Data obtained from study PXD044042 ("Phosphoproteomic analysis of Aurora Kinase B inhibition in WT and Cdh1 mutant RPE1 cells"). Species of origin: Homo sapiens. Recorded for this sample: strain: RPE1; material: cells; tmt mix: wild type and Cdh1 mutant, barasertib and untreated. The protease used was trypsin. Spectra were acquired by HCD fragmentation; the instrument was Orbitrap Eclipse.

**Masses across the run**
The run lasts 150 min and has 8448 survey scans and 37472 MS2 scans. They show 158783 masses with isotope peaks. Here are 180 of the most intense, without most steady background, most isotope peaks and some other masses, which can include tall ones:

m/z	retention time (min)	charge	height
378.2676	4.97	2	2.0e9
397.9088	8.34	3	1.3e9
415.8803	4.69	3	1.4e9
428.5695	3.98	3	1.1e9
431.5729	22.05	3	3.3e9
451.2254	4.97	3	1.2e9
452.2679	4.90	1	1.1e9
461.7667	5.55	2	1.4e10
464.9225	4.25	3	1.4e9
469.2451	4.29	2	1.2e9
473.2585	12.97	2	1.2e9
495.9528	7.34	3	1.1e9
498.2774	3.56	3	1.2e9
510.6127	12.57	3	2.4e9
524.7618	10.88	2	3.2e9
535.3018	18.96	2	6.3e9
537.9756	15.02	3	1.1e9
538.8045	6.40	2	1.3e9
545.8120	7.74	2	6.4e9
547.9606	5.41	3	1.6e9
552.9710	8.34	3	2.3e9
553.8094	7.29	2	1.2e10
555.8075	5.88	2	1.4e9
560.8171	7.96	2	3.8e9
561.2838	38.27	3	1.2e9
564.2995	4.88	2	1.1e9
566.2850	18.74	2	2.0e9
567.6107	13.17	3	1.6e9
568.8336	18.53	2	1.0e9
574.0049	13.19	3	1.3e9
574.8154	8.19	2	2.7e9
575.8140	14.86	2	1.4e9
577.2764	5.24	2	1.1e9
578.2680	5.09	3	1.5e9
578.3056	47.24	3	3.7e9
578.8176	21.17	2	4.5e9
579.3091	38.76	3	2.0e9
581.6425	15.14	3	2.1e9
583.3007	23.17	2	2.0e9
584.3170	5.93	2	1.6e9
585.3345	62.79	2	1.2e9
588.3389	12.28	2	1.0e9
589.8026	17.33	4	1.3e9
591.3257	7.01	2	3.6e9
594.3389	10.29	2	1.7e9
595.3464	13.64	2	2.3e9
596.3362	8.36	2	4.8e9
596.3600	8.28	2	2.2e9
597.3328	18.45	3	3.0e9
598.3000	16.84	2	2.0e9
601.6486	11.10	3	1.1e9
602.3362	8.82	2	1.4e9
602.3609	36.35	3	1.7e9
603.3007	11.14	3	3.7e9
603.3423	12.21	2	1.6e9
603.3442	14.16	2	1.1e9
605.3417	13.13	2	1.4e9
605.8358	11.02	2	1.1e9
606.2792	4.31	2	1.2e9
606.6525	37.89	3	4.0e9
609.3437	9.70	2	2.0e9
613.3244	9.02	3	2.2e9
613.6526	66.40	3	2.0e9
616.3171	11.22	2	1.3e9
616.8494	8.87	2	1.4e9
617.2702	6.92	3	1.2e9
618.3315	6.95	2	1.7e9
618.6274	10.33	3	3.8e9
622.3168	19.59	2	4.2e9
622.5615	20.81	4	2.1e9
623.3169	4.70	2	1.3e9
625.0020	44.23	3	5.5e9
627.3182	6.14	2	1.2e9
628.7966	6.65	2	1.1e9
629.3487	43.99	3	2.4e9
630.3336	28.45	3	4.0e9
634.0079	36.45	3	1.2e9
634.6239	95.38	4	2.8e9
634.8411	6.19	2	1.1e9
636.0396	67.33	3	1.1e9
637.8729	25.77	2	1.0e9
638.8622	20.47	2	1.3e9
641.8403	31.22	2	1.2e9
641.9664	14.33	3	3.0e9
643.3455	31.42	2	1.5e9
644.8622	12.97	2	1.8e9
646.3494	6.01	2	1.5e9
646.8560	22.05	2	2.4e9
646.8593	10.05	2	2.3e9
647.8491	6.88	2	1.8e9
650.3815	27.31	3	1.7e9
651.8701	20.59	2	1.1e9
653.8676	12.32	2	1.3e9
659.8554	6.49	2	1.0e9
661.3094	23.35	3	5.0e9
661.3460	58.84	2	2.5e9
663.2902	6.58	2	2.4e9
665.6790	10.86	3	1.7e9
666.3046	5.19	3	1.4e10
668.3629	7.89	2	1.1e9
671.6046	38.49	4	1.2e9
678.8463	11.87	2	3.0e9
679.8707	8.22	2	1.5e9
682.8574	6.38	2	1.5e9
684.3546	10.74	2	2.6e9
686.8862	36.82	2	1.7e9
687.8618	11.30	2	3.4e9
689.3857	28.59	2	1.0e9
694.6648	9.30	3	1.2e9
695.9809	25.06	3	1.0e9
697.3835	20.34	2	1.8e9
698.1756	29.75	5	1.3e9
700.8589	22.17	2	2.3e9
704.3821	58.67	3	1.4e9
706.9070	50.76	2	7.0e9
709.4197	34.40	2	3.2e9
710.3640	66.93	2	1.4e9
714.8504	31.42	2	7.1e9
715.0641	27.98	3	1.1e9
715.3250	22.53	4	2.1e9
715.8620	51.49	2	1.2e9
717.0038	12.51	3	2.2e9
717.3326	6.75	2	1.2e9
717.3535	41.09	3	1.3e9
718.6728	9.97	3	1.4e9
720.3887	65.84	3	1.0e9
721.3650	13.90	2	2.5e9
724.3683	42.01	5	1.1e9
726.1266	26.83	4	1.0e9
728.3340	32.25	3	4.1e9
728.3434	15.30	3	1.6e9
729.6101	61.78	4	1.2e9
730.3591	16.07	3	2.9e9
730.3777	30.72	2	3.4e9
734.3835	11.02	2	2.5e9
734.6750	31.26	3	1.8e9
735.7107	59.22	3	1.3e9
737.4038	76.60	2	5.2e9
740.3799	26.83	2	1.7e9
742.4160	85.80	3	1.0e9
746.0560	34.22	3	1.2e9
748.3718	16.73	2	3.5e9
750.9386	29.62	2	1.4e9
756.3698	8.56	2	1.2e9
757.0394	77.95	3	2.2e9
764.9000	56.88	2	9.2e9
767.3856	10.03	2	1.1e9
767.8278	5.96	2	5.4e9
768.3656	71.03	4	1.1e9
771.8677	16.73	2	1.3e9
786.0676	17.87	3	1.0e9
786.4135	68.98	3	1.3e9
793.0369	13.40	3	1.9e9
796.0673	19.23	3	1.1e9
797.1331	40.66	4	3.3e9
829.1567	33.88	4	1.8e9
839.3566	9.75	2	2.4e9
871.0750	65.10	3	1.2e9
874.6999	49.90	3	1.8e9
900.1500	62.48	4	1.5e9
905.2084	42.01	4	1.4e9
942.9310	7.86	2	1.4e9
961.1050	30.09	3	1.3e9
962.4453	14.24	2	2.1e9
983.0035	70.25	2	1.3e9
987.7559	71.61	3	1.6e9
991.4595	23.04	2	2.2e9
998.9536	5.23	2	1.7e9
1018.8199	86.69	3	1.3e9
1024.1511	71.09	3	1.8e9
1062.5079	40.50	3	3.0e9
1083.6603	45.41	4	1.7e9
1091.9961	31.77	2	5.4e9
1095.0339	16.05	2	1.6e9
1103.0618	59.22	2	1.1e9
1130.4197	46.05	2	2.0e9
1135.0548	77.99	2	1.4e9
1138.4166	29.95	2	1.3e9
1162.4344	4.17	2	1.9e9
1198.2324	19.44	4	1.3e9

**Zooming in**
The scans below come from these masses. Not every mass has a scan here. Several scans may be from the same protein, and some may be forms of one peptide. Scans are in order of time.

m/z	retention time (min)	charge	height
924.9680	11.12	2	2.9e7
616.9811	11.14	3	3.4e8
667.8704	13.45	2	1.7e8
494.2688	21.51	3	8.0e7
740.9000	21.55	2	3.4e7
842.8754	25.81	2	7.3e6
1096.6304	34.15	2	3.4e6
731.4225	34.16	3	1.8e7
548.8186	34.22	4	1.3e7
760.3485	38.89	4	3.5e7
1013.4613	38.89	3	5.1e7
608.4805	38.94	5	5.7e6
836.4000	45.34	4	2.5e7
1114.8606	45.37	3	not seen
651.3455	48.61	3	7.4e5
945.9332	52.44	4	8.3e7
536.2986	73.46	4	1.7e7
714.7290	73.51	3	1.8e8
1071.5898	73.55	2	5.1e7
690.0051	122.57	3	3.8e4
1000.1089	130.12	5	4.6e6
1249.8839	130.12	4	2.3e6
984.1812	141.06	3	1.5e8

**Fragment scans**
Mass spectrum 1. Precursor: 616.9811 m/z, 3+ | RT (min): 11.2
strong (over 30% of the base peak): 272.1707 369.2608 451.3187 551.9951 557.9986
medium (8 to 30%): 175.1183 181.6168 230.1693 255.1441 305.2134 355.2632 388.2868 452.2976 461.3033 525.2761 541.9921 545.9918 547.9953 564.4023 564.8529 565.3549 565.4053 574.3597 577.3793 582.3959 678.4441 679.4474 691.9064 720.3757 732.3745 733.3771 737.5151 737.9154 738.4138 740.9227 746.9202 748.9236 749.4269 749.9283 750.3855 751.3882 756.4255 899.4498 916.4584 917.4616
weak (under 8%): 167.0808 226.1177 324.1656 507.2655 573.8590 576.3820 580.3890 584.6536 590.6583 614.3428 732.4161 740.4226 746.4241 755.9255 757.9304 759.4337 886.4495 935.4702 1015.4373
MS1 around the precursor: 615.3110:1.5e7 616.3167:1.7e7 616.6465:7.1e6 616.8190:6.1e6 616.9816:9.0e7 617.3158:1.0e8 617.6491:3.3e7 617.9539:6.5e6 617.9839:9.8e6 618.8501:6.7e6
Top hit: (+304.21)-K(+304.21)PS(+79.97)PQPSS(+79.97)PR
Match probability: 85%
Close rivals: (+304.21)-K(+304.21)PS(+79.97)PQPS(+79.97)SPR, probability 10%
Source protein: Cyclin-K (CCNK, O75909)
Identified fragments for the first candidate: 175.1183 y1 +R; 272.1707 y2 +P; 737.5151 b1 +(+304.21)-K(+304.21); 369.2608 b1++; 255.1441 y2-NH3; 525.2761 y5-H3PO4; 750.3855 y7-H3PO4; 452.2976 b3-H3PO4++; 564.8529 b5-H3PO4++; 305.2134 whole tag

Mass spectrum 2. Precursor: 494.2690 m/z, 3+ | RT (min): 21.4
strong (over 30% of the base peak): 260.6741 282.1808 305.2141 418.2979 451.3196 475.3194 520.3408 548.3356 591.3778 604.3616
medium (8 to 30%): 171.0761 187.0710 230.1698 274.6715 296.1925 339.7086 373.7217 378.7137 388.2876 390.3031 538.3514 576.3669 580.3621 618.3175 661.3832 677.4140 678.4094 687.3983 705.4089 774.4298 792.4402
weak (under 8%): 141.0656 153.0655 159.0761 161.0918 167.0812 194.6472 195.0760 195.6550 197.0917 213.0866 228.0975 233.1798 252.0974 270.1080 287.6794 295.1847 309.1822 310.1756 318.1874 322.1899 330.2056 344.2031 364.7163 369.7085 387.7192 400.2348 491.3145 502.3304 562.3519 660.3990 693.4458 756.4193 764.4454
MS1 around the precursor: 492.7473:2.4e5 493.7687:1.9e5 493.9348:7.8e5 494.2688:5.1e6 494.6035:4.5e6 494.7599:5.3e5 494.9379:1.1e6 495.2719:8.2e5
Top hit: (+304.21)-LGETSAS(+79.97)K(+304.21)
Match probability: 99%
Source protein: Oxytocin receptor (OXTR, P30559)
Identified fragments: 451.3196 y1 +K(+304.21); 618.3175 y2 +S(+79.97); 418.2979 b1 +(+304.21)-L; 475.3194 b2 +G; 604.3616 b3 +E; 705.4089 b4 +T; 792.4402 b5 +S; 520.3408 y2-H3PO4; 260.6741 y2-H3PO4++; 591.3778 y3-H3PO4; 296.1925 y3-H3PO4++; 678.4094 y4-H3PO4; 339.7086 y4-H3PO4++; 687.3983 b4-H2O; 774.4298 b5-H2O; 390.3031 a1; 576.3669 a3; 677.4140 a4; 764.4454 a5; 141.0656 int. SA-H2O; 159.0761 int. SA; 187.0710 int. GE; 305.2141 whole tag

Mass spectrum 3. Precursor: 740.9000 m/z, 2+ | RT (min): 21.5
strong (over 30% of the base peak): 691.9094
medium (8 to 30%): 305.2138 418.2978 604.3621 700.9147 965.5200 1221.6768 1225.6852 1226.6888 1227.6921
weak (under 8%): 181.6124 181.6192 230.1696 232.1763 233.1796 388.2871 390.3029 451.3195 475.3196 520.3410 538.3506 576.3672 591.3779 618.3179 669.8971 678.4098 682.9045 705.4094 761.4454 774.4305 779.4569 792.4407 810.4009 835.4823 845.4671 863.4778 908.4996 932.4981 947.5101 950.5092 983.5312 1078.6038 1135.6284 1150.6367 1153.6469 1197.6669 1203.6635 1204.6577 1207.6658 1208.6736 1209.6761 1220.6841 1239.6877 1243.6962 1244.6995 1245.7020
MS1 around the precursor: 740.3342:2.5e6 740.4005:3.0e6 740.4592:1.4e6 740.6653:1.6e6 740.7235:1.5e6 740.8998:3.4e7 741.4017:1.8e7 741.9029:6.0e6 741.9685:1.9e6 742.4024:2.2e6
Same neutral mass as scan 2, at another charge and at about the same time. Recurring here: that scan's b1, b2, b3, b4, b5, y1 and y2.
Top hit: (+304.21)-LGETSAS(+79.97)K(+304.21)
Match probability: 99%
Source protein: Oxytocin receptor (OXTR, P30559)
Identified fragments: 451.3195 y1 +K(+304.21); 618.3179 y2 +S(+79.97); 418.2978 b1 +(+304.21)-L; 475.3196 b2 +G; 604.3621 b3 +E; 705.4094 b4 +T; 792.4407 b5 +S; 863.4778 b6 +A; 520.3410 y2-H3PO4; 591.3779 y3-H3PO4; 678.4098 y4-H3PO4; 779.4569 y5-H3PO4; 908.4996 y6-H3PO4; 965.5200 y7-H3PO4; 774.4305 b5-H2O; 845.4671 b6-H2O; 932.4981 b7-H3PO4; 390.3029 a1; 576.3672 a3; 835.4823 a6; 691.9094 precursor-H3PO4++; 305.2138 whole tag

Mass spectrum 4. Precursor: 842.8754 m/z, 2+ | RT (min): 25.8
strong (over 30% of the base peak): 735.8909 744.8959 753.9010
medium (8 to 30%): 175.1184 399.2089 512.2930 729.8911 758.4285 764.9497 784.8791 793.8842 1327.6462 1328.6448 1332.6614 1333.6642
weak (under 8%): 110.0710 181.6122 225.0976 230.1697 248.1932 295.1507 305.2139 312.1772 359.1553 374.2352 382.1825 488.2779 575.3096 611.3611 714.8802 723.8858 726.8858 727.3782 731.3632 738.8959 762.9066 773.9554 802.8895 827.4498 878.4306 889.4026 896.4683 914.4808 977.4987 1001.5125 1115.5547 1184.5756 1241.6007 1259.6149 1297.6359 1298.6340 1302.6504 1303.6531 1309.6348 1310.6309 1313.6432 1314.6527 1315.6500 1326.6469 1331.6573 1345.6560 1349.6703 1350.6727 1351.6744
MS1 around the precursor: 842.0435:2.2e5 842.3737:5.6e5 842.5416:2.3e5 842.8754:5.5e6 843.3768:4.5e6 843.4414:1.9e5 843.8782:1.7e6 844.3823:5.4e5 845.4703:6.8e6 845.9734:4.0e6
Top hit: (+304.21)-S(+79.97)NSSS(+79.97)FVLSHR
Match probability: 80%
Close rivals: (+304.21)-S(+79.97)NSS(+79.97)SFVLSHR, probability 15%
Source protein: Oxytocin receptor (OXTR, P30559)
Identified fragments for the first candidate: 175.1184 y1 +R; 312.1772 y2 +H; 399.2089 y3 +S; 512.2930 y4 +L; 611.3611 y5 +V; 758.4285 y6 +F; 295.1507 y2-NH3; 382.1825 y3-NH3; 827.4498 y7-H3PO4; 914.4808 y8-H3PO4; 1001.5125 y9-H3PO4; 1115.5547 y10-H3PO4; 488.2779 b2-H3PO4; 575.3096 b3-H3PO4; 793.8842 precursor-H3PO4++; 110.0710 imm. H; 305.2139 whole tag

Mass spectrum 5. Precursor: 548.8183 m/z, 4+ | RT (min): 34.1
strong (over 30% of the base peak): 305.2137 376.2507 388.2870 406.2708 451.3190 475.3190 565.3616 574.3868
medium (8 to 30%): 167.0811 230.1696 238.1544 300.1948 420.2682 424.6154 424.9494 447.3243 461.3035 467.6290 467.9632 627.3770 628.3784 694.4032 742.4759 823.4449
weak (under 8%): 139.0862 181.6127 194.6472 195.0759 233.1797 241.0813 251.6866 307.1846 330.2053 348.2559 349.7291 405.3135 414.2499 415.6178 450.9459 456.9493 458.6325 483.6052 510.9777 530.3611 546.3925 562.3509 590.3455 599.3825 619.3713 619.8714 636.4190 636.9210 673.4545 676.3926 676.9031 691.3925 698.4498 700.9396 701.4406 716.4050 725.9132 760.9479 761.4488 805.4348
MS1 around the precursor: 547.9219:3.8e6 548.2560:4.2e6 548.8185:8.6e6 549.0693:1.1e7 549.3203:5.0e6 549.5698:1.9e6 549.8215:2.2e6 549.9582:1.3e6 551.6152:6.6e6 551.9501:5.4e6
Top hit: (+304.21)-AVVVS(+79.97)PK(+304.21)EENK(+304.21)
Match probability: 99%
Source protein: Cyclin-K (CCNK, O75909)
Identified fragments: 451.3190 y1 +K(+304.21); 565.3616 y2 +N; 694.4032 y3 +E; 823.4449 y4 +E; 628.3784 y5++ +K(+304.21); 676.9031 y6++ +P; 376.2507 b1 +(+304.21)-A; 475.3190 b2 +V; 574.3868 b3 +V; 673.4545 b4 +V; 676.3926 y3-H2O; 805.4348 y4-H2O; 619.3713 y5-H2O++; 760.9479 y8-H3PO4++; 742.4759 b5-H3PO4; 636.4190 b7-H3PO4++; 700.9396 b8-H3PO4++; 348.2559 a1; 447.3243 a2; 546.3925 a3; 530.3611 int. PK(+304.21); 562.3509 int. K(+304.21)E; 691.3925 int. K(+304.21)EE; 305.2137 whole tag; 619.8714 y5-H2O++ 13C; 636.9210 b7-H3PO4++ 13C; 701.4406 b8-H3PO4++ 13C

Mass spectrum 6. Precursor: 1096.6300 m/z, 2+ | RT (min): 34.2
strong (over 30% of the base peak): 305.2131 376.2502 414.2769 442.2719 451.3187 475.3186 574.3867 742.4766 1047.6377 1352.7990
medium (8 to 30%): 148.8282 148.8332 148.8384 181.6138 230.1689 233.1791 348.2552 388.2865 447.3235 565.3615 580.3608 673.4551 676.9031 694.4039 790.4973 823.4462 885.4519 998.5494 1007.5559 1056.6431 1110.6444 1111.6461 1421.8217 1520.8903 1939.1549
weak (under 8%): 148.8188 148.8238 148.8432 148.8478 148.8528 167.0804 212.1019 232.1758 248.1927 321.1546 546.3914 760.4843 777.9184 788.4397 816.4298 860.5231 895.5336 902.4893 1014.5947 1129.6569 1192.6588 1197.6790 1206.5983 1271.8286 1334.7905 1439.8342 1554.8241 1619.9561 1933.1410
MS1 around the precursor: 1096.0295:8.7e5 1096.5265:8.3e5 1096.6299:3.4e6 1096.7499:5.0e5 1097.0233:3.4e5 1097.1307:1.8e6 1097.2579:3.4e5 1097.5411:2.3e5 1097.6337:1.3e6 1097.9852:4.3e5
Same neutral mass as scan 5, in a different charge state and at about the same time. Shared peaks include that scan's b2, b3, b4, y1, y2, y3, y4 and y6++.
Top hit: (+304.21)-AVVVS(+79.97)PK(+304.21)EENK(+304.21)
Match probability: 99%
Source protein: Cyclin-K (CCNK, O75909)
Identified fragments: 451.3187 y1 +K(+304.21); 565.3615 y2 +N; 694.4039 y3 +E; 823.4462 y4 +E; 1352.7990 y6 +PK(+304.21); 676.9031 y6++; 376.2502 b1 +(+304.21)-A; 475.3186 b2 +V; 574.3867 b3 +V; 673.4551 b4 +V; 1334.7905 y6-H2O; 1421.8217 y7-H3PO4; 1520.8903 y8-H3PO4; 1619.9561 y9-H3PO4; 742.4766 b5-H3PO4; 1271.8286 b7-H3PO4; 348.2552 a1; 447.3235 a2; 546.3914 a3; 1047.6377 precursor-H3PO4++; 788.4397 int. PK(+304.21)EE; 902.4893 int. PK(+304.21)EEN; 305.2131 whole tag

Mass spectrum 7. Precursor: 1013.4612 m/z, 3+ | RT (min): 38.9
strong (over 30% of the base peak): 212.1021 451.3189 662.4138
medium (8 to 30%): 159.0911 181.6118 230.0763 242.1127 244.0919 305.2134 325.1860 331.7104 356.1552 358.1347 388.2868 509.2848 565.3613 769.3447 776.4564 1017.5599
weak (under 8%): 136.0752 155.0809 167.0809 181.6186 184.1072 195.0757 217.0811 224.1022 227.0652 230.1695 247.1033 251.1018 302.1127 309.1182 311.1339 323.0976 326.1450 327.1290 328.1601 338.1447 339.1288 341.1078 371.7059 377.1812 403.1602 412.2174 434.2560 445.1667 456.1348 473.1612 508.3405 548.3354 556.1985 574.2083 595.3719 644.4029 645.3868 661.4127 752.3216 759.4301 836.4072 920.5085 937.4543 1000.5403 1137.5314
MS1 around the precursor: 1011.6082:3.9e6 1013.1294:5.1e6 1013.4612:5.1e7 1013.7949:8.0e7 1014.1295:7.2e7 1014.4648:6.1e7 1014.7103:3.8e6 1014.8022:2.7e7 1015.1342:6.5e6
Top hit: NDQDTWDYTNPNLSGQGDPGSNPNK(+304.21)
Match probability: 90%
Source protein: Heterogeneous nuclear ribonucleoprotein L (HNRNPL, P14866)
Identified fragments: 451.3189 y1 +K(+304.21); 565.3613 y2 +N; 662.4138 y3 +P; 331.7104 y3++; 776.4564 y4 +N; 920.5085 y6 +GS; 1017.5599 y7 +P; 509.2848 y7++; 230.0763 b2 +ND; 358.1347 b3 +Q; 473.1612 b4 +D; 574.2083 b5 +T; 548.3354 y2-NH3; 644.4029 y3-H2O; 645.3868 y3-NH3; 759.4301 y4-NH3; 1000.5403 y7-NH3; 836.4072 y14-NH3++; 341.1078 b3-NH3; 456.1348 b4-NH3; 556.1985 b5-H2O; 445.1667 a4; 155.0809 int. PG; 184.1072 int. NP-CO; 212.1021 int. NP; 217.0811 int. DT; 224.1022 int. PGS-H2O; 242.1127 int. PGS; 244.0919 int. DQ; 302.1127 int. WD; 325.1860 int. PNL; 326.1450 int. NPN; 327.1290 int. GDPG; 356.1552 int. PGSN; 403.1602 int. DTW; 412.2174 int. PNLS; 136.0752 imm. Y; 159.0911 imm. W; 305.2134 whole tag

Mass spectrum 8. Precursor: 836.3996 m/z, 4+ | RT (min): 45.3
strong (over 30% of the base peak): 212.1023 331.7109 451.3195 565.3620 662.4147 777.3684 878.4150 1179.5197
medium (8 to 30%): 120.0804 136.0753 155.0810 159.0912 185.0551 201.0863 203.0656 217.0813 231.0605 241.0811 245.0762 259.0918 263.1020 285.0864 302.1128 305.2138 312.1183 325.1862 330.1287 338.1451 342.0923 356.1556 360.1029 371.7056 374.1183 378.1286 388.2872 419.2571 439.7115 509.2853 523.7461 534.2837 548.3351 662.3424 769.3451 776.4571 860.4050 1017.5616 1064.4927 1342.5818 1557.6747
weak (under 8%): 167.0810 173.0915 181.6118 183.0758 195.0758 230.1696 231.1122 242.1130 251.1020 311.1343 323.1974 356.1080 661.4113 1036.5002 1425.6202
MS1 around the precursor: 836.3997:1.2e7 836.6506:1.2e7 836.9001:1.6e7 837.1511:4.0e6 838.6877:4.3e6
Against scan 7, the neutral mass is about 304.21 Da heavier. The peaks in common include that scan's y1, y2, y3, y3++, y4, y7 and y7++. Moved by the same mass: that scan's b2 to 534.2837, b3 to 662.3424, b4 to 777.3684, b5 to 878.4150.
Top hit: (+304.21)-NDQDTWDYTNPNLSGQGDPGSNPNK(+304.21)
Match probability: 99%
Source protein: Heterogeneous nuclear ribonucleoprotein L (HNRNPL, P14866)
Identified fragments: 451.3195 y1 +K(+304.21); 565.3620 y2 +N; 662.4147 y3 +P; 331.7109 y3++; 776.4571 y4 +N; 1017.5616 y7 +PGS; 509.2853 y7++; 419.2571 b1 +(+304.21)-N; 534.2837 b2 +D; 662.3424 b3 +Q; 777.3684 b4 +D; 878.4150 b5 +T; 1064.4927 b6 +W; 1179.5197 b7 +D; 1342.5818 b8 +Y; 1557.6747 b10 +TN; 548.3351 y2-NH3; 323.1974 y3-NH3++; 860.4050 b5-H2O; 1425.6202 b9-H2O; 1036.5002 a6; 155.0810 int. PG; 212.1023 int. NP; 217.0813 int. DT; 242.1130 int. PGS; 302.1128 int. WD; 325.1862 int. PNL; 356.1556 int. PGSN; 136.0753 imm. Y; 159.0912 imm. W; 305.2138 whole tag

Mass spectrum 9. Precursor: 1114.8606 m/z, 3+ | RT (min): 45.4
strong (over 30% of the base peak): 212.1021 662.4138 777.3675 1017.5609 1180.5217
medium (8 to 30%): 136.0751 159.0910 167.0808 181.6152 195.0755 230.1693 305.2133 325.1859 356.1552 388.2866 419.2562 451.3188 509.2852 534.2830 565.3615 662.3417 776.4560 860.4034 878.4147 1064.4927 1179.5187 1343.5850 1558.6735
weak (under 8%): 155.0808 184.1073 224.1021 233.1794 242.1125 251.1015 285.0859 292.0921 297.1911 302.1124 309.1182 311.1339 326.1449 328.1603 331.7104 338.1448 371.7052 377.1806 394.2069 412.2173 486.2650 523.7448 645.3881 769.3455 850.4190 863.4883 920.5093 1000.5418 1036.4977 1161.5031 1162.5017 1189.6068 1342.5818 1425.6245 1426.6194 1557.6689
Same neutral mass as scan 8, at another charge and at about the same time. Shared peaks include that scan's b10, y1, y2, y3, y3++, y4, y7 and y7++.
Top hit: (+304.21)-NDQDTWDYTNPNLSGQGDPGSNPNK(+304.21)
Match probability: 99%
Source protein: Heterogeneous nuclear ribonucleoprotein L (HNRNPL, P14866)
Identified fragments: 451.3188 y1 +K(+304.21); 565.3615 y2 +N; 662.4138 y3 +P; 331.7104 y3++; 776.4560 y4 +N; 863.4883 y5 +S; 920.5093 y6 +G; 1017.5609 y7 +P; 509.2852 y7++; 1189.6068 y9 +GD; 419.2562 b1 +(+304.21)-N; 534.2830 b2 +D; 662.3417 b3 +Q; 777.3675 b4 +D; 878.4147 b5 +T; 1064.4927 b6 +W; 1179.5187 b7 +D; 1342.5818 b8 +Y; 1557.6689 b10 +TN; 645.3881 y3-NH3; 1000.5418 y7-NH3; 860.4034 b5-H2O; 1161.5031 b7-H2O; 1162.5017 b7-NH3; 1425.6245 b9-H2O; 850.4190 a5; 1036.4977 a6; 155.0808 int. PG; 184.1073 int. NP-CO; 212.1021 int. NP; 224.1021 int. PGS-H2O; 242.1125 int. PGS; 302.1124 int. WD; 325.1859 int. PNL; 326.1449 int. NPN; 356.1552 int. PGSN; 412.2173 int. PNLS; 136.0751 imm. Y; 159.0910 imm. W; 305.2133 whole tag; 1180.5217 b7 13C; 1426.6194 b9-H2O 13C; 1558.6735 b10 13C

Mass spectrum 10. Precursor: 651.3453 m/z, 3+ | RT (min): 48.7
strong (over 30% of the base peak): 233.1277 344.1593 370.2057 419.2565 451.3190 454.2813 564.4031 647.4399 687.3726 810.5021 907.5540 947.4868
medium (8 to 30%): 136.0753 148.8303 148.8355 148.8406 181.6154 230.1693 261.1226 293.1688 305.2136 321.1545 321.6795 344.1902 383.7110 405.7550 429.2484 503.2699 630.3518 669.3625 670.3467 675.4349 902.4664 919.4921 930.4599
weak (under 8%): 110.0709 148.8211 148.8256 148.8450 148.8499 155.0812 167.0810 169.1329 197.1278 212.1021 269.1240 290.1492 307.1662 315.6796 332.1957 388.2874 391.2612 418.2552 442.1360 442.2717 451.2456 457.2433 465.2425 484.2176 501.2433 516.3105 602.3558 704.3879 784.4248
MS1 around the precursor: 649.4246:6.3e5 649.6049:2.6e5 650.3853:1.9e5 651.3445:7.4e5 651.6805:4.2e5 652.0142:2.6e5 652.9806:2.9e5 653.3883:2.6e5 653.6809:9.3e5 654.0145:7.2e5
Top hit: (+304.21)-NPNGPYPYT(+79.97)LK(+304.21)
Match probability: 99%
Source protein: Heterogeneous nuclear ribonucleoprotein L (HNRNPL, P14866)
Identified fragments: 451.3190 y1 +K(+304.21); 564.4031 y2 +L; 503.2699 y5++ +PYT(+79.97); 419.2565 b1 +(+304.21)-N; 516.3105 b2 +P; 630.3518 b3 +N; 687.3726 b4 +G; 784.4248 b5 +P; 947.4868 b6 +Y; 647.4399 y3-H3PO4; 810.5021 y4-H3PO4; 405.7550 y4-H3PO4++; 907.5540 y5-H3PO4; 454.2813 y5-H3PO4++; 669.3625 b4-H2O; 670.3467 b4-NH3; 930.4599 b6-NH3; 391.2612 a1; 602.3558 a3; 919.4921 a6; 155.0812 int. GP; 212.1021 int. PN; 233.1277 int. PY-CO; 261.1226 int. PY; 269.1240 int. PNG; 442.1360 int. PYT(+79.97); 136.0753 imm. Y; 305.2136 whole tag

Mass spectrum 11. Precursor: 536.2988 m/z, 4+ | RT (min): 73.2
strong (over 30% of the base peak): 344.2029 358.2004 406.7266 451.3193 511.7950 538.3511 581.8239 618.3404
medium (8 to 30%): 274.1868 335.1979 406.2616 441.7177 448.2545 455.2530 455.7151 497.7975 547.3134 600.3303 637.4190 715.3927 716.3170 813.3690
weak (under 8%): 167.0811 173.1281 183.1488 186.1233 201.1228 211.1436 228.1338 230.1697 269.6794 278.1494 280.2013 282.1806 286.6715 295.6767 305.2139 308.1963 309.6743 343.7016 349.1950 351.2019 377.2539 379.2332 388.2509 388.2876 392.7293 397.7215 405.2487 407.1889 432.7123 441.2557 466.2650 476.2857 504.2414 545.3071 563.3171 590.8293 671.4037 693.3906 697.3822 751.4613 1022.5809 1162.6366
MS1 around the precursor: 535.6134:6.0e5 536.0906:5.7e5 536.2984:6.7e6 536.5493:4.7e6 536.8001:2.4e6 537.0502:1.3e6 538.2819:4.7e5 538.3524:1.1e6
Top hit: (+304.21)-TET(+79.97)PPPLASLNVSK(+304.21)
Match probability: 98%
Source protein: Protein LSM12 (LSM12, Q3MHD2)
Identified fragments: 451.3193 y1 +K(+304.21); 538.3511 y2 +S; 269.6794 y2++; 637.4190 y3 +V; 751.4613 y4 +N; 406.2616 b1 +(+304.21)-T; 716.3170 b3 +ET(+79.97); 813.3690 b4 +P; 618.3404 b3-H3PO4; 715.3927 b4-H3PO4; 1022.5809 b7-H3PO4; 173.1281 int. SL-CO; 183.1488 int. PL-CO; 201.1228 int. SL; 211.1436 int. PL; 228.1338 int. LN; 282.1806 int. PLA; 308.1963 int. PPL; 379.2332 int. PPLA; 405.2487 int. PPPL; 466.2650 int. PPLAS; 476.2857 int. PPPLA; 563.3171 int. PPPLAS; 305.2139 whole tag

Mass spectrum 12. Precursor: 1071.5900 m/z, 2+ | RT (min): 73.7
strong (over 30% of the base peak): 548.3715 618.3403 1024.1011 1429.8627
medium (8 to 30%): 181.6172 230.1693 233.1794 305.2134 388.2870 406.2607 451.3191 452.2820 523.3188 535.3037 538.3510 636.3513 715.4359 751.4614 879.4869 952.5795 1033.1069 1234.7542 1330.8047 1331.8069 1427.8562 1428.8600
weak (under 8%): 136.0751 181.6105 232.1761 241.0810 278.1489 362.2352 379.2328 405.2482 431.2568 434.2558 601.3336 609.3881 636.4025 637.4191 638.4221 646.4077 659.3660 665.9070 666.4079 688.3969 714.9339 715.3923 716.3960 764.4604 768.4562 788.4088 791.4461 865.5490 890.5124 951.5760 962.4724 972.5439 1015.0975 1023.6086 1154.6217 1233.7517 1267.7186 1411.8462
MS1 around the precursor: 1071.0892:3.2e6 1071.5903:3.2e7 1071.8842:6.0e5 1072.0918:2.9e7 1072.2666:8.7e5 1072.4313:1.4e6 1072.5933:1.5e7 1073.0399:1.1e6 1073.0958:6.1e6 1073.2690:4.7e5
The same neutral mass as scan 11, at another charge. Shared peaks include scan 11's b1, y1, y2, y3 and y4.
Top hit: (+304.21)-TET(+79.97)PPPLASLNVSK(+304.21)
Match probability: 95%
Close rivals: (+304.21)-TETPPPLAS(+79.97)LNVSK(+304.21), probability 5%
Source protein: Protein LSM12 (LSM12, Q3MHD2)
Identified fragments for the first candidate: 451.3191 y1 +K(+304.21); 538.3510 y2 +S; 637.4191 y3 +V; 751.4614 y4 +N; 951.5760 y6 +SL; 406.2607 b1 +(+304.21)-T; 535.3037 b2 +E; 618.3403 b3-H3PO4; 715.3923 b4-H3PO4; 379.2328 int. PPLA; 405.2482 int. PPPL; 305.2134 whole tag

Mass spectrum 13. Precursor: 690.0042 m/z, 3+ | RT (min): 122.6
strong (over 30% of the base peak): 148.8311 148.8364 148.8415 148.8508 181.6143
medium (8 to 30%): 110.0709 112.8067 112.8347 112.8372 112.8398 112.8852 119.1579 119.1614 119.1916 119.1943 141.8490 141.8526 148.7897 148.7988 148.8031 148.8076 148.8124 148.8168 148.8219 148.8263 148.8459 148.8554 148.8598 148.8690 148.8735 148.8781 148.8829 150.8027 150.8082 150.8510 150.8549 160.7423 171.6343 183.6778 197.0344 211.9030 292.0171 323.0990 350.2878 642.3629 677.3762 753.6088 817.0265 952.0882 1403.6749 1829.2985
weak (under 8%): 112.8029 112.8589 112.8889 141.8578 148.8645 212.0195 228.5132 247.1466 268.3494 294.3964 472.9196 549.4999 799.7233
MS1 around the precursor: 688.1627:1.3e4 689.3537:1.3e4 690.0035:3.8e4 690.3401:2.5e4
Top hit: unidentified

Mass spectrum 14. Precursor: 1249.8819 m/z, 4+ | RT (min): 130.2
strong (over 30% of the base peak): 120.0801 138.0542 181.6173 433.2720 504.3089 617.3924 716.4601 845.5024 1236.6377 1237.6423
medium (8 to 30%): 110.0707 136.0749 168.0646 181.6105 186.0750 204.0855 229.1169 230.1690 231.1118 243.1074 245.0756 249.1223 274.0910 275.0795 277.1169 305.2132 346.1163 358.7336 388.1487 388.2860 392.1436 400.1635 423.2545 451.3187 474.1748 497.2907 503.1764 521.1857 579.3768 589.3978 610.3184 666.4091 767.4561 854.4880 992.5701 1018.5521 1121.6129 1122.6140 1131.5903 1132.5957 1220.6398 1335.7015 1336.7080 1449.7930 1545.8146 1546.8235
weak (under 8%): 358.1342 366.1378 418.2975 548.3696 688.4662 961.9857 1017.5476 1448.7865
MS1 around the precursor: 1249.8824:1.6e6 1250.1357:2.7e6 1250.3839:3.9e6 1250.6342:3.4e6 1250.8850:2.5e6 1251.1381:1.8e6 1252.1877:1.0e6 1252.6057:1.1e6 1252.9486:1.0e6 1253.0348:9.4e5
Top hit: (+304.21)-QALVEFEDVLGAC(+57.02)NAVNYAADNQIYIAGHPAFVNYSTSQK(+304.21)
Match probability: 90%
Source protein: Heterogeneous nuclear ribonucleoprotein L (HNRNPL, P14866)
Identified fragments: 451.3187 y1 +K(+304.21); 579.3768 y2 +Q; 666.4091 y3 +S; 767.4561 y4 +T; 854.4880 y5 +S; 1017.5476 y6 +Y; 1131.5903 y7 +N; 1545.8146 y11; 433.2720 b1 +(+304.21)-Q; 504.3089 b2 +A; 617.3924 b3 +L; 716.4601 b4 +V; 845.5024 b5 +E; 992.5701 b6 +F; 1121.6129 b7 +E; 1236.6377 b8 +D; 1335.7015 b9 +V; 1448.7865 b10 +L; 589.3978 a3; 688.4662 a4; 229.1169 int. VE; 243.1074 int. NQ; 245.0756 int. ED; 249.1223 int. EF-CO; 275.0795 int. C(+57.02)N; 277.1169 int. EF; 346.1163 int. AC(+57.02)N; 358.1342 int. DNQ; 392.1436 int. FED; 521.1857 int. EFED; 110.0707 imm. H; 120.0801 imm. F; 136.0749 imm. Y; 305.2132 whole tag; 1018.5521 y6 13C; 1132.5957 y7 13C; 1237.6423 b8 13C; 1449.7930 b10 13C; 1546.8235 y11 13C

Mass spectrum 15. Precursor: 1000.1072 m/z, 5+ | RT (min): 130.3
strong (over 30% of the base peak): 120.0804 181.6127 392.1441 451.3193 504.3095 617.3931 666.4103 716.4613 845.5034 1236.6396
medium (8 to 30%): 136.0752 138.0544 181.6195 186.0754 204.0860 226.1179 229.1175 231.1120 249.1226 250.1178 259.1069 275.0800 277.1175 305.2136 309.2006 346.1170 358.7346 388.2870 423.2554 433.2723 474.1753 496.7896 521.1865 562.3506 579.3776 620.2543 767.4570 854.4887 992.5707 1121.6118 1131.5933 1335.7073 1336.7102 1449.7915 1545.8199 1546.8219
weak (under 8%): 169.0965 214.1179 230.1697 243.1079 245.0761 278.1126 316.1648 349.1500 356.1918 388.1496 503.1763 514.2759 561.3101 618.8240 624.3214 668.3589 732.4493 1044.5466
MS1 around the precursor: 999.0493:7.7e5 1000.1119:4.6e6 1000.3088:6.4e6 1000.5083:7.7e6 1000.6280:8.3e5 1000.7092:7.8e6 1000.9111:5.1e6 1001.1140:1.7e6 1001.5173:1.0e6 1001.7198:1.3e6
Same neutral mass as scan 14, in a different charge state and at about the same time. Shared peaks include scan 14's b9, y1, y2, y3, y4, y5, y7 and y11.
Top hit: (+304.21)-QALVEFEDVLGAC(+57.02)NAVNYAADNQIYIAGHPAFVNYSTSQK(+304.21)
Match probability: 90%
Source protein: Heterogeneous nuclear ribonucleoprotein L (HNRNPL, P14866)
Identified fragments: 451.3193 y1 +K(+304.21); 579.3776 y2 +Q; 666.4103 y3 +S; 767.4570 y4 +T; 854.4887 y5 +S; 1131.5933 y7 +NY; 1545.8199 y11; 433.2723 b1 +(+304.21)-Q; 504.3095 b2 +A; 617.3931 b3 +L; 716.4613 b4 +V; 845.5034 b5 +E; 992.5707 b6 +F; 1121.6118 b7 +E; 1236.6396 b8 +D; 1335.7073 b9 +V; 562.3506 y2-NH3; 169.0965 int. PA; 214.1179 int. VN; 229.1175 int. VE; 243.1079 int. NQ; 245.0761 int. ED; 249.1226 int. EF-CO; 250.1178 int. NY-CO; 259.1069 int. EF-H2O; 275.0800 int. C(+57.02)N; 277.1175 int. EF; 278.1126 int. NY; 316.1648 int. PAF; 346.1170 int. AC(+57.02)N; 349.1500 int. NYA; 356.1918 int. NQI; 392.1441 int. FED; 521.1865 int. EFED; 120.0804 imm. F; 136.0752 imm. Y; 305.2136 whole tag; 1336.7102 b9 13C; 1546.8219 y11 13C

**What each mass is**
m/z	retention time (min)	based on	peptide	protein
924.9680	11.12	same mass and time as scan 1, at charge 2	(+304.21)-K(+304.21)PS(+79.97)PQPSS(+79.97)PR (site uncertain)	CCNK
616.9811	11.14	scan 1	(+304.21)-K(+304.21)PS(+79.97)PQPSS(+79.97)PR (site uncertain)	CCNK
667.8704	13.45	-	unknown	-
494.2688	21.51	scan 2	(+304.21)-LGETSAS(+79.97)K(+304.21)	OXTR
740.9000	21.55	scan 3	(+304.21)-LGETSAS(+79.97)K(+304.21)	OXTR
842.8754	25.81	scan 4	(+304.21)-S(+79.97)NSSS(+79.97)FVLSHR (site uncertain)	OXTR
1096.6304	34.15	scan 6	(+304.21)-AVVVS(+79.97)PK(+304.21)EENK(+304.21)	CCNK
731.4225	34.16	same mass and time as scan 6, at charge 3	(+304.21)-AVVVS(+79.97)PK(+304.21)EENK(+304.21)	CCNK
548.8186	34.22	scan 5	(+304.21)-AVVVS(+79.97)PK(+304.21)EENK(+304.21)	CCNK
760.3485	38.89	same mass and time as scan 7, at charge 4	NDQDTWDYTNPNLSGQGDPGSNPNK(+304.21)	HNRNPL
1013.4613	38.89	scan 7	NDQDTWDYTNPNLSGQGDPGSNPNK(+304.21)	HNRNPL
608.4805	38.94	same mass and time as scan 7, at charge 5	NDQDTWDYTNPNLSGQGDPGSNPNK(+304.21)	HNRNPL
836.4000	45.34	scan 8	(+304.21)-NDQDTWDYTNPNLSGQGDPGSNPNK(+304.21)	HNRNPL
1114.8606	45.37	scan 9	(+304.21)-NDQDTWDYTNPNLSGQGDPGSNPNK(+304.21)	HNRNPL
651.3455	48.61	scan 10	(+304.21)-NPNGPYPYT(+79.97)LK(+304.21)	HNRNPL
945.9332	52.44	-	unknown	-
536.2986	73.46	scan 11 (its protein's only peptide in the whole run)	(+304.21)-TET(+79.97)PPPLASLNVSK(+304.21)	LSM12 (rests on one peptide)
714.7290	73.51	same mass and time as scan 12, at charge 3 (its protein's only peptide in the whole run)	(+304.21)-TET(+79.97)PPPLASLNVSK(+304.21) (site uncertain)	LSM12 (rests on one peptide)
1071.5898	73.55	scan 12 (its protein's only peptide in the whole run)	(+304.21)-TET(+79.97)PPPLASLNVSK(+304.21) (site uncertain)	LSM12 (rests on one peptide)
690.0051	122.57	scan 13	unknown	-
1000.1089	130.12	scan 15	(+304.21)-QALVEFEDVLGAC(+57.02)NAVNYAADNQIYIAGHPAFVNYSTSQK(+304.21)	HNRNPL
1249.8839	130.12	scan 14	(+304.21)-QALVEFEDVLGAC(+57.02)NAVNYAADNQIYIAGHPAFVNYSTSQK(+304.21)	HNRNPL
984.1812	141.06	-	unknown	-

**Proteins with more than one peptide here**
- Scans 1, 5 and 6: 2 peptides of Cyclin-K (CCNK, O75909). These scans cover residues 322-331 and 336-346 of its 580 residues.
- Scans 2, 3 and 4: 2 peptides of Oxytocin receptor (OXTR, P30559). These scans cover residues 357-364 and 366-376 of its 389 residues.
- Scans 7, 8, 9, 10, 14 and 15: 3 peptides of Heterogeneous nuclear ribonucleoprotein L (HNRNPL, P14866). These scans cover residues 139-178, 278-302 and 569-579 of its 589 residues.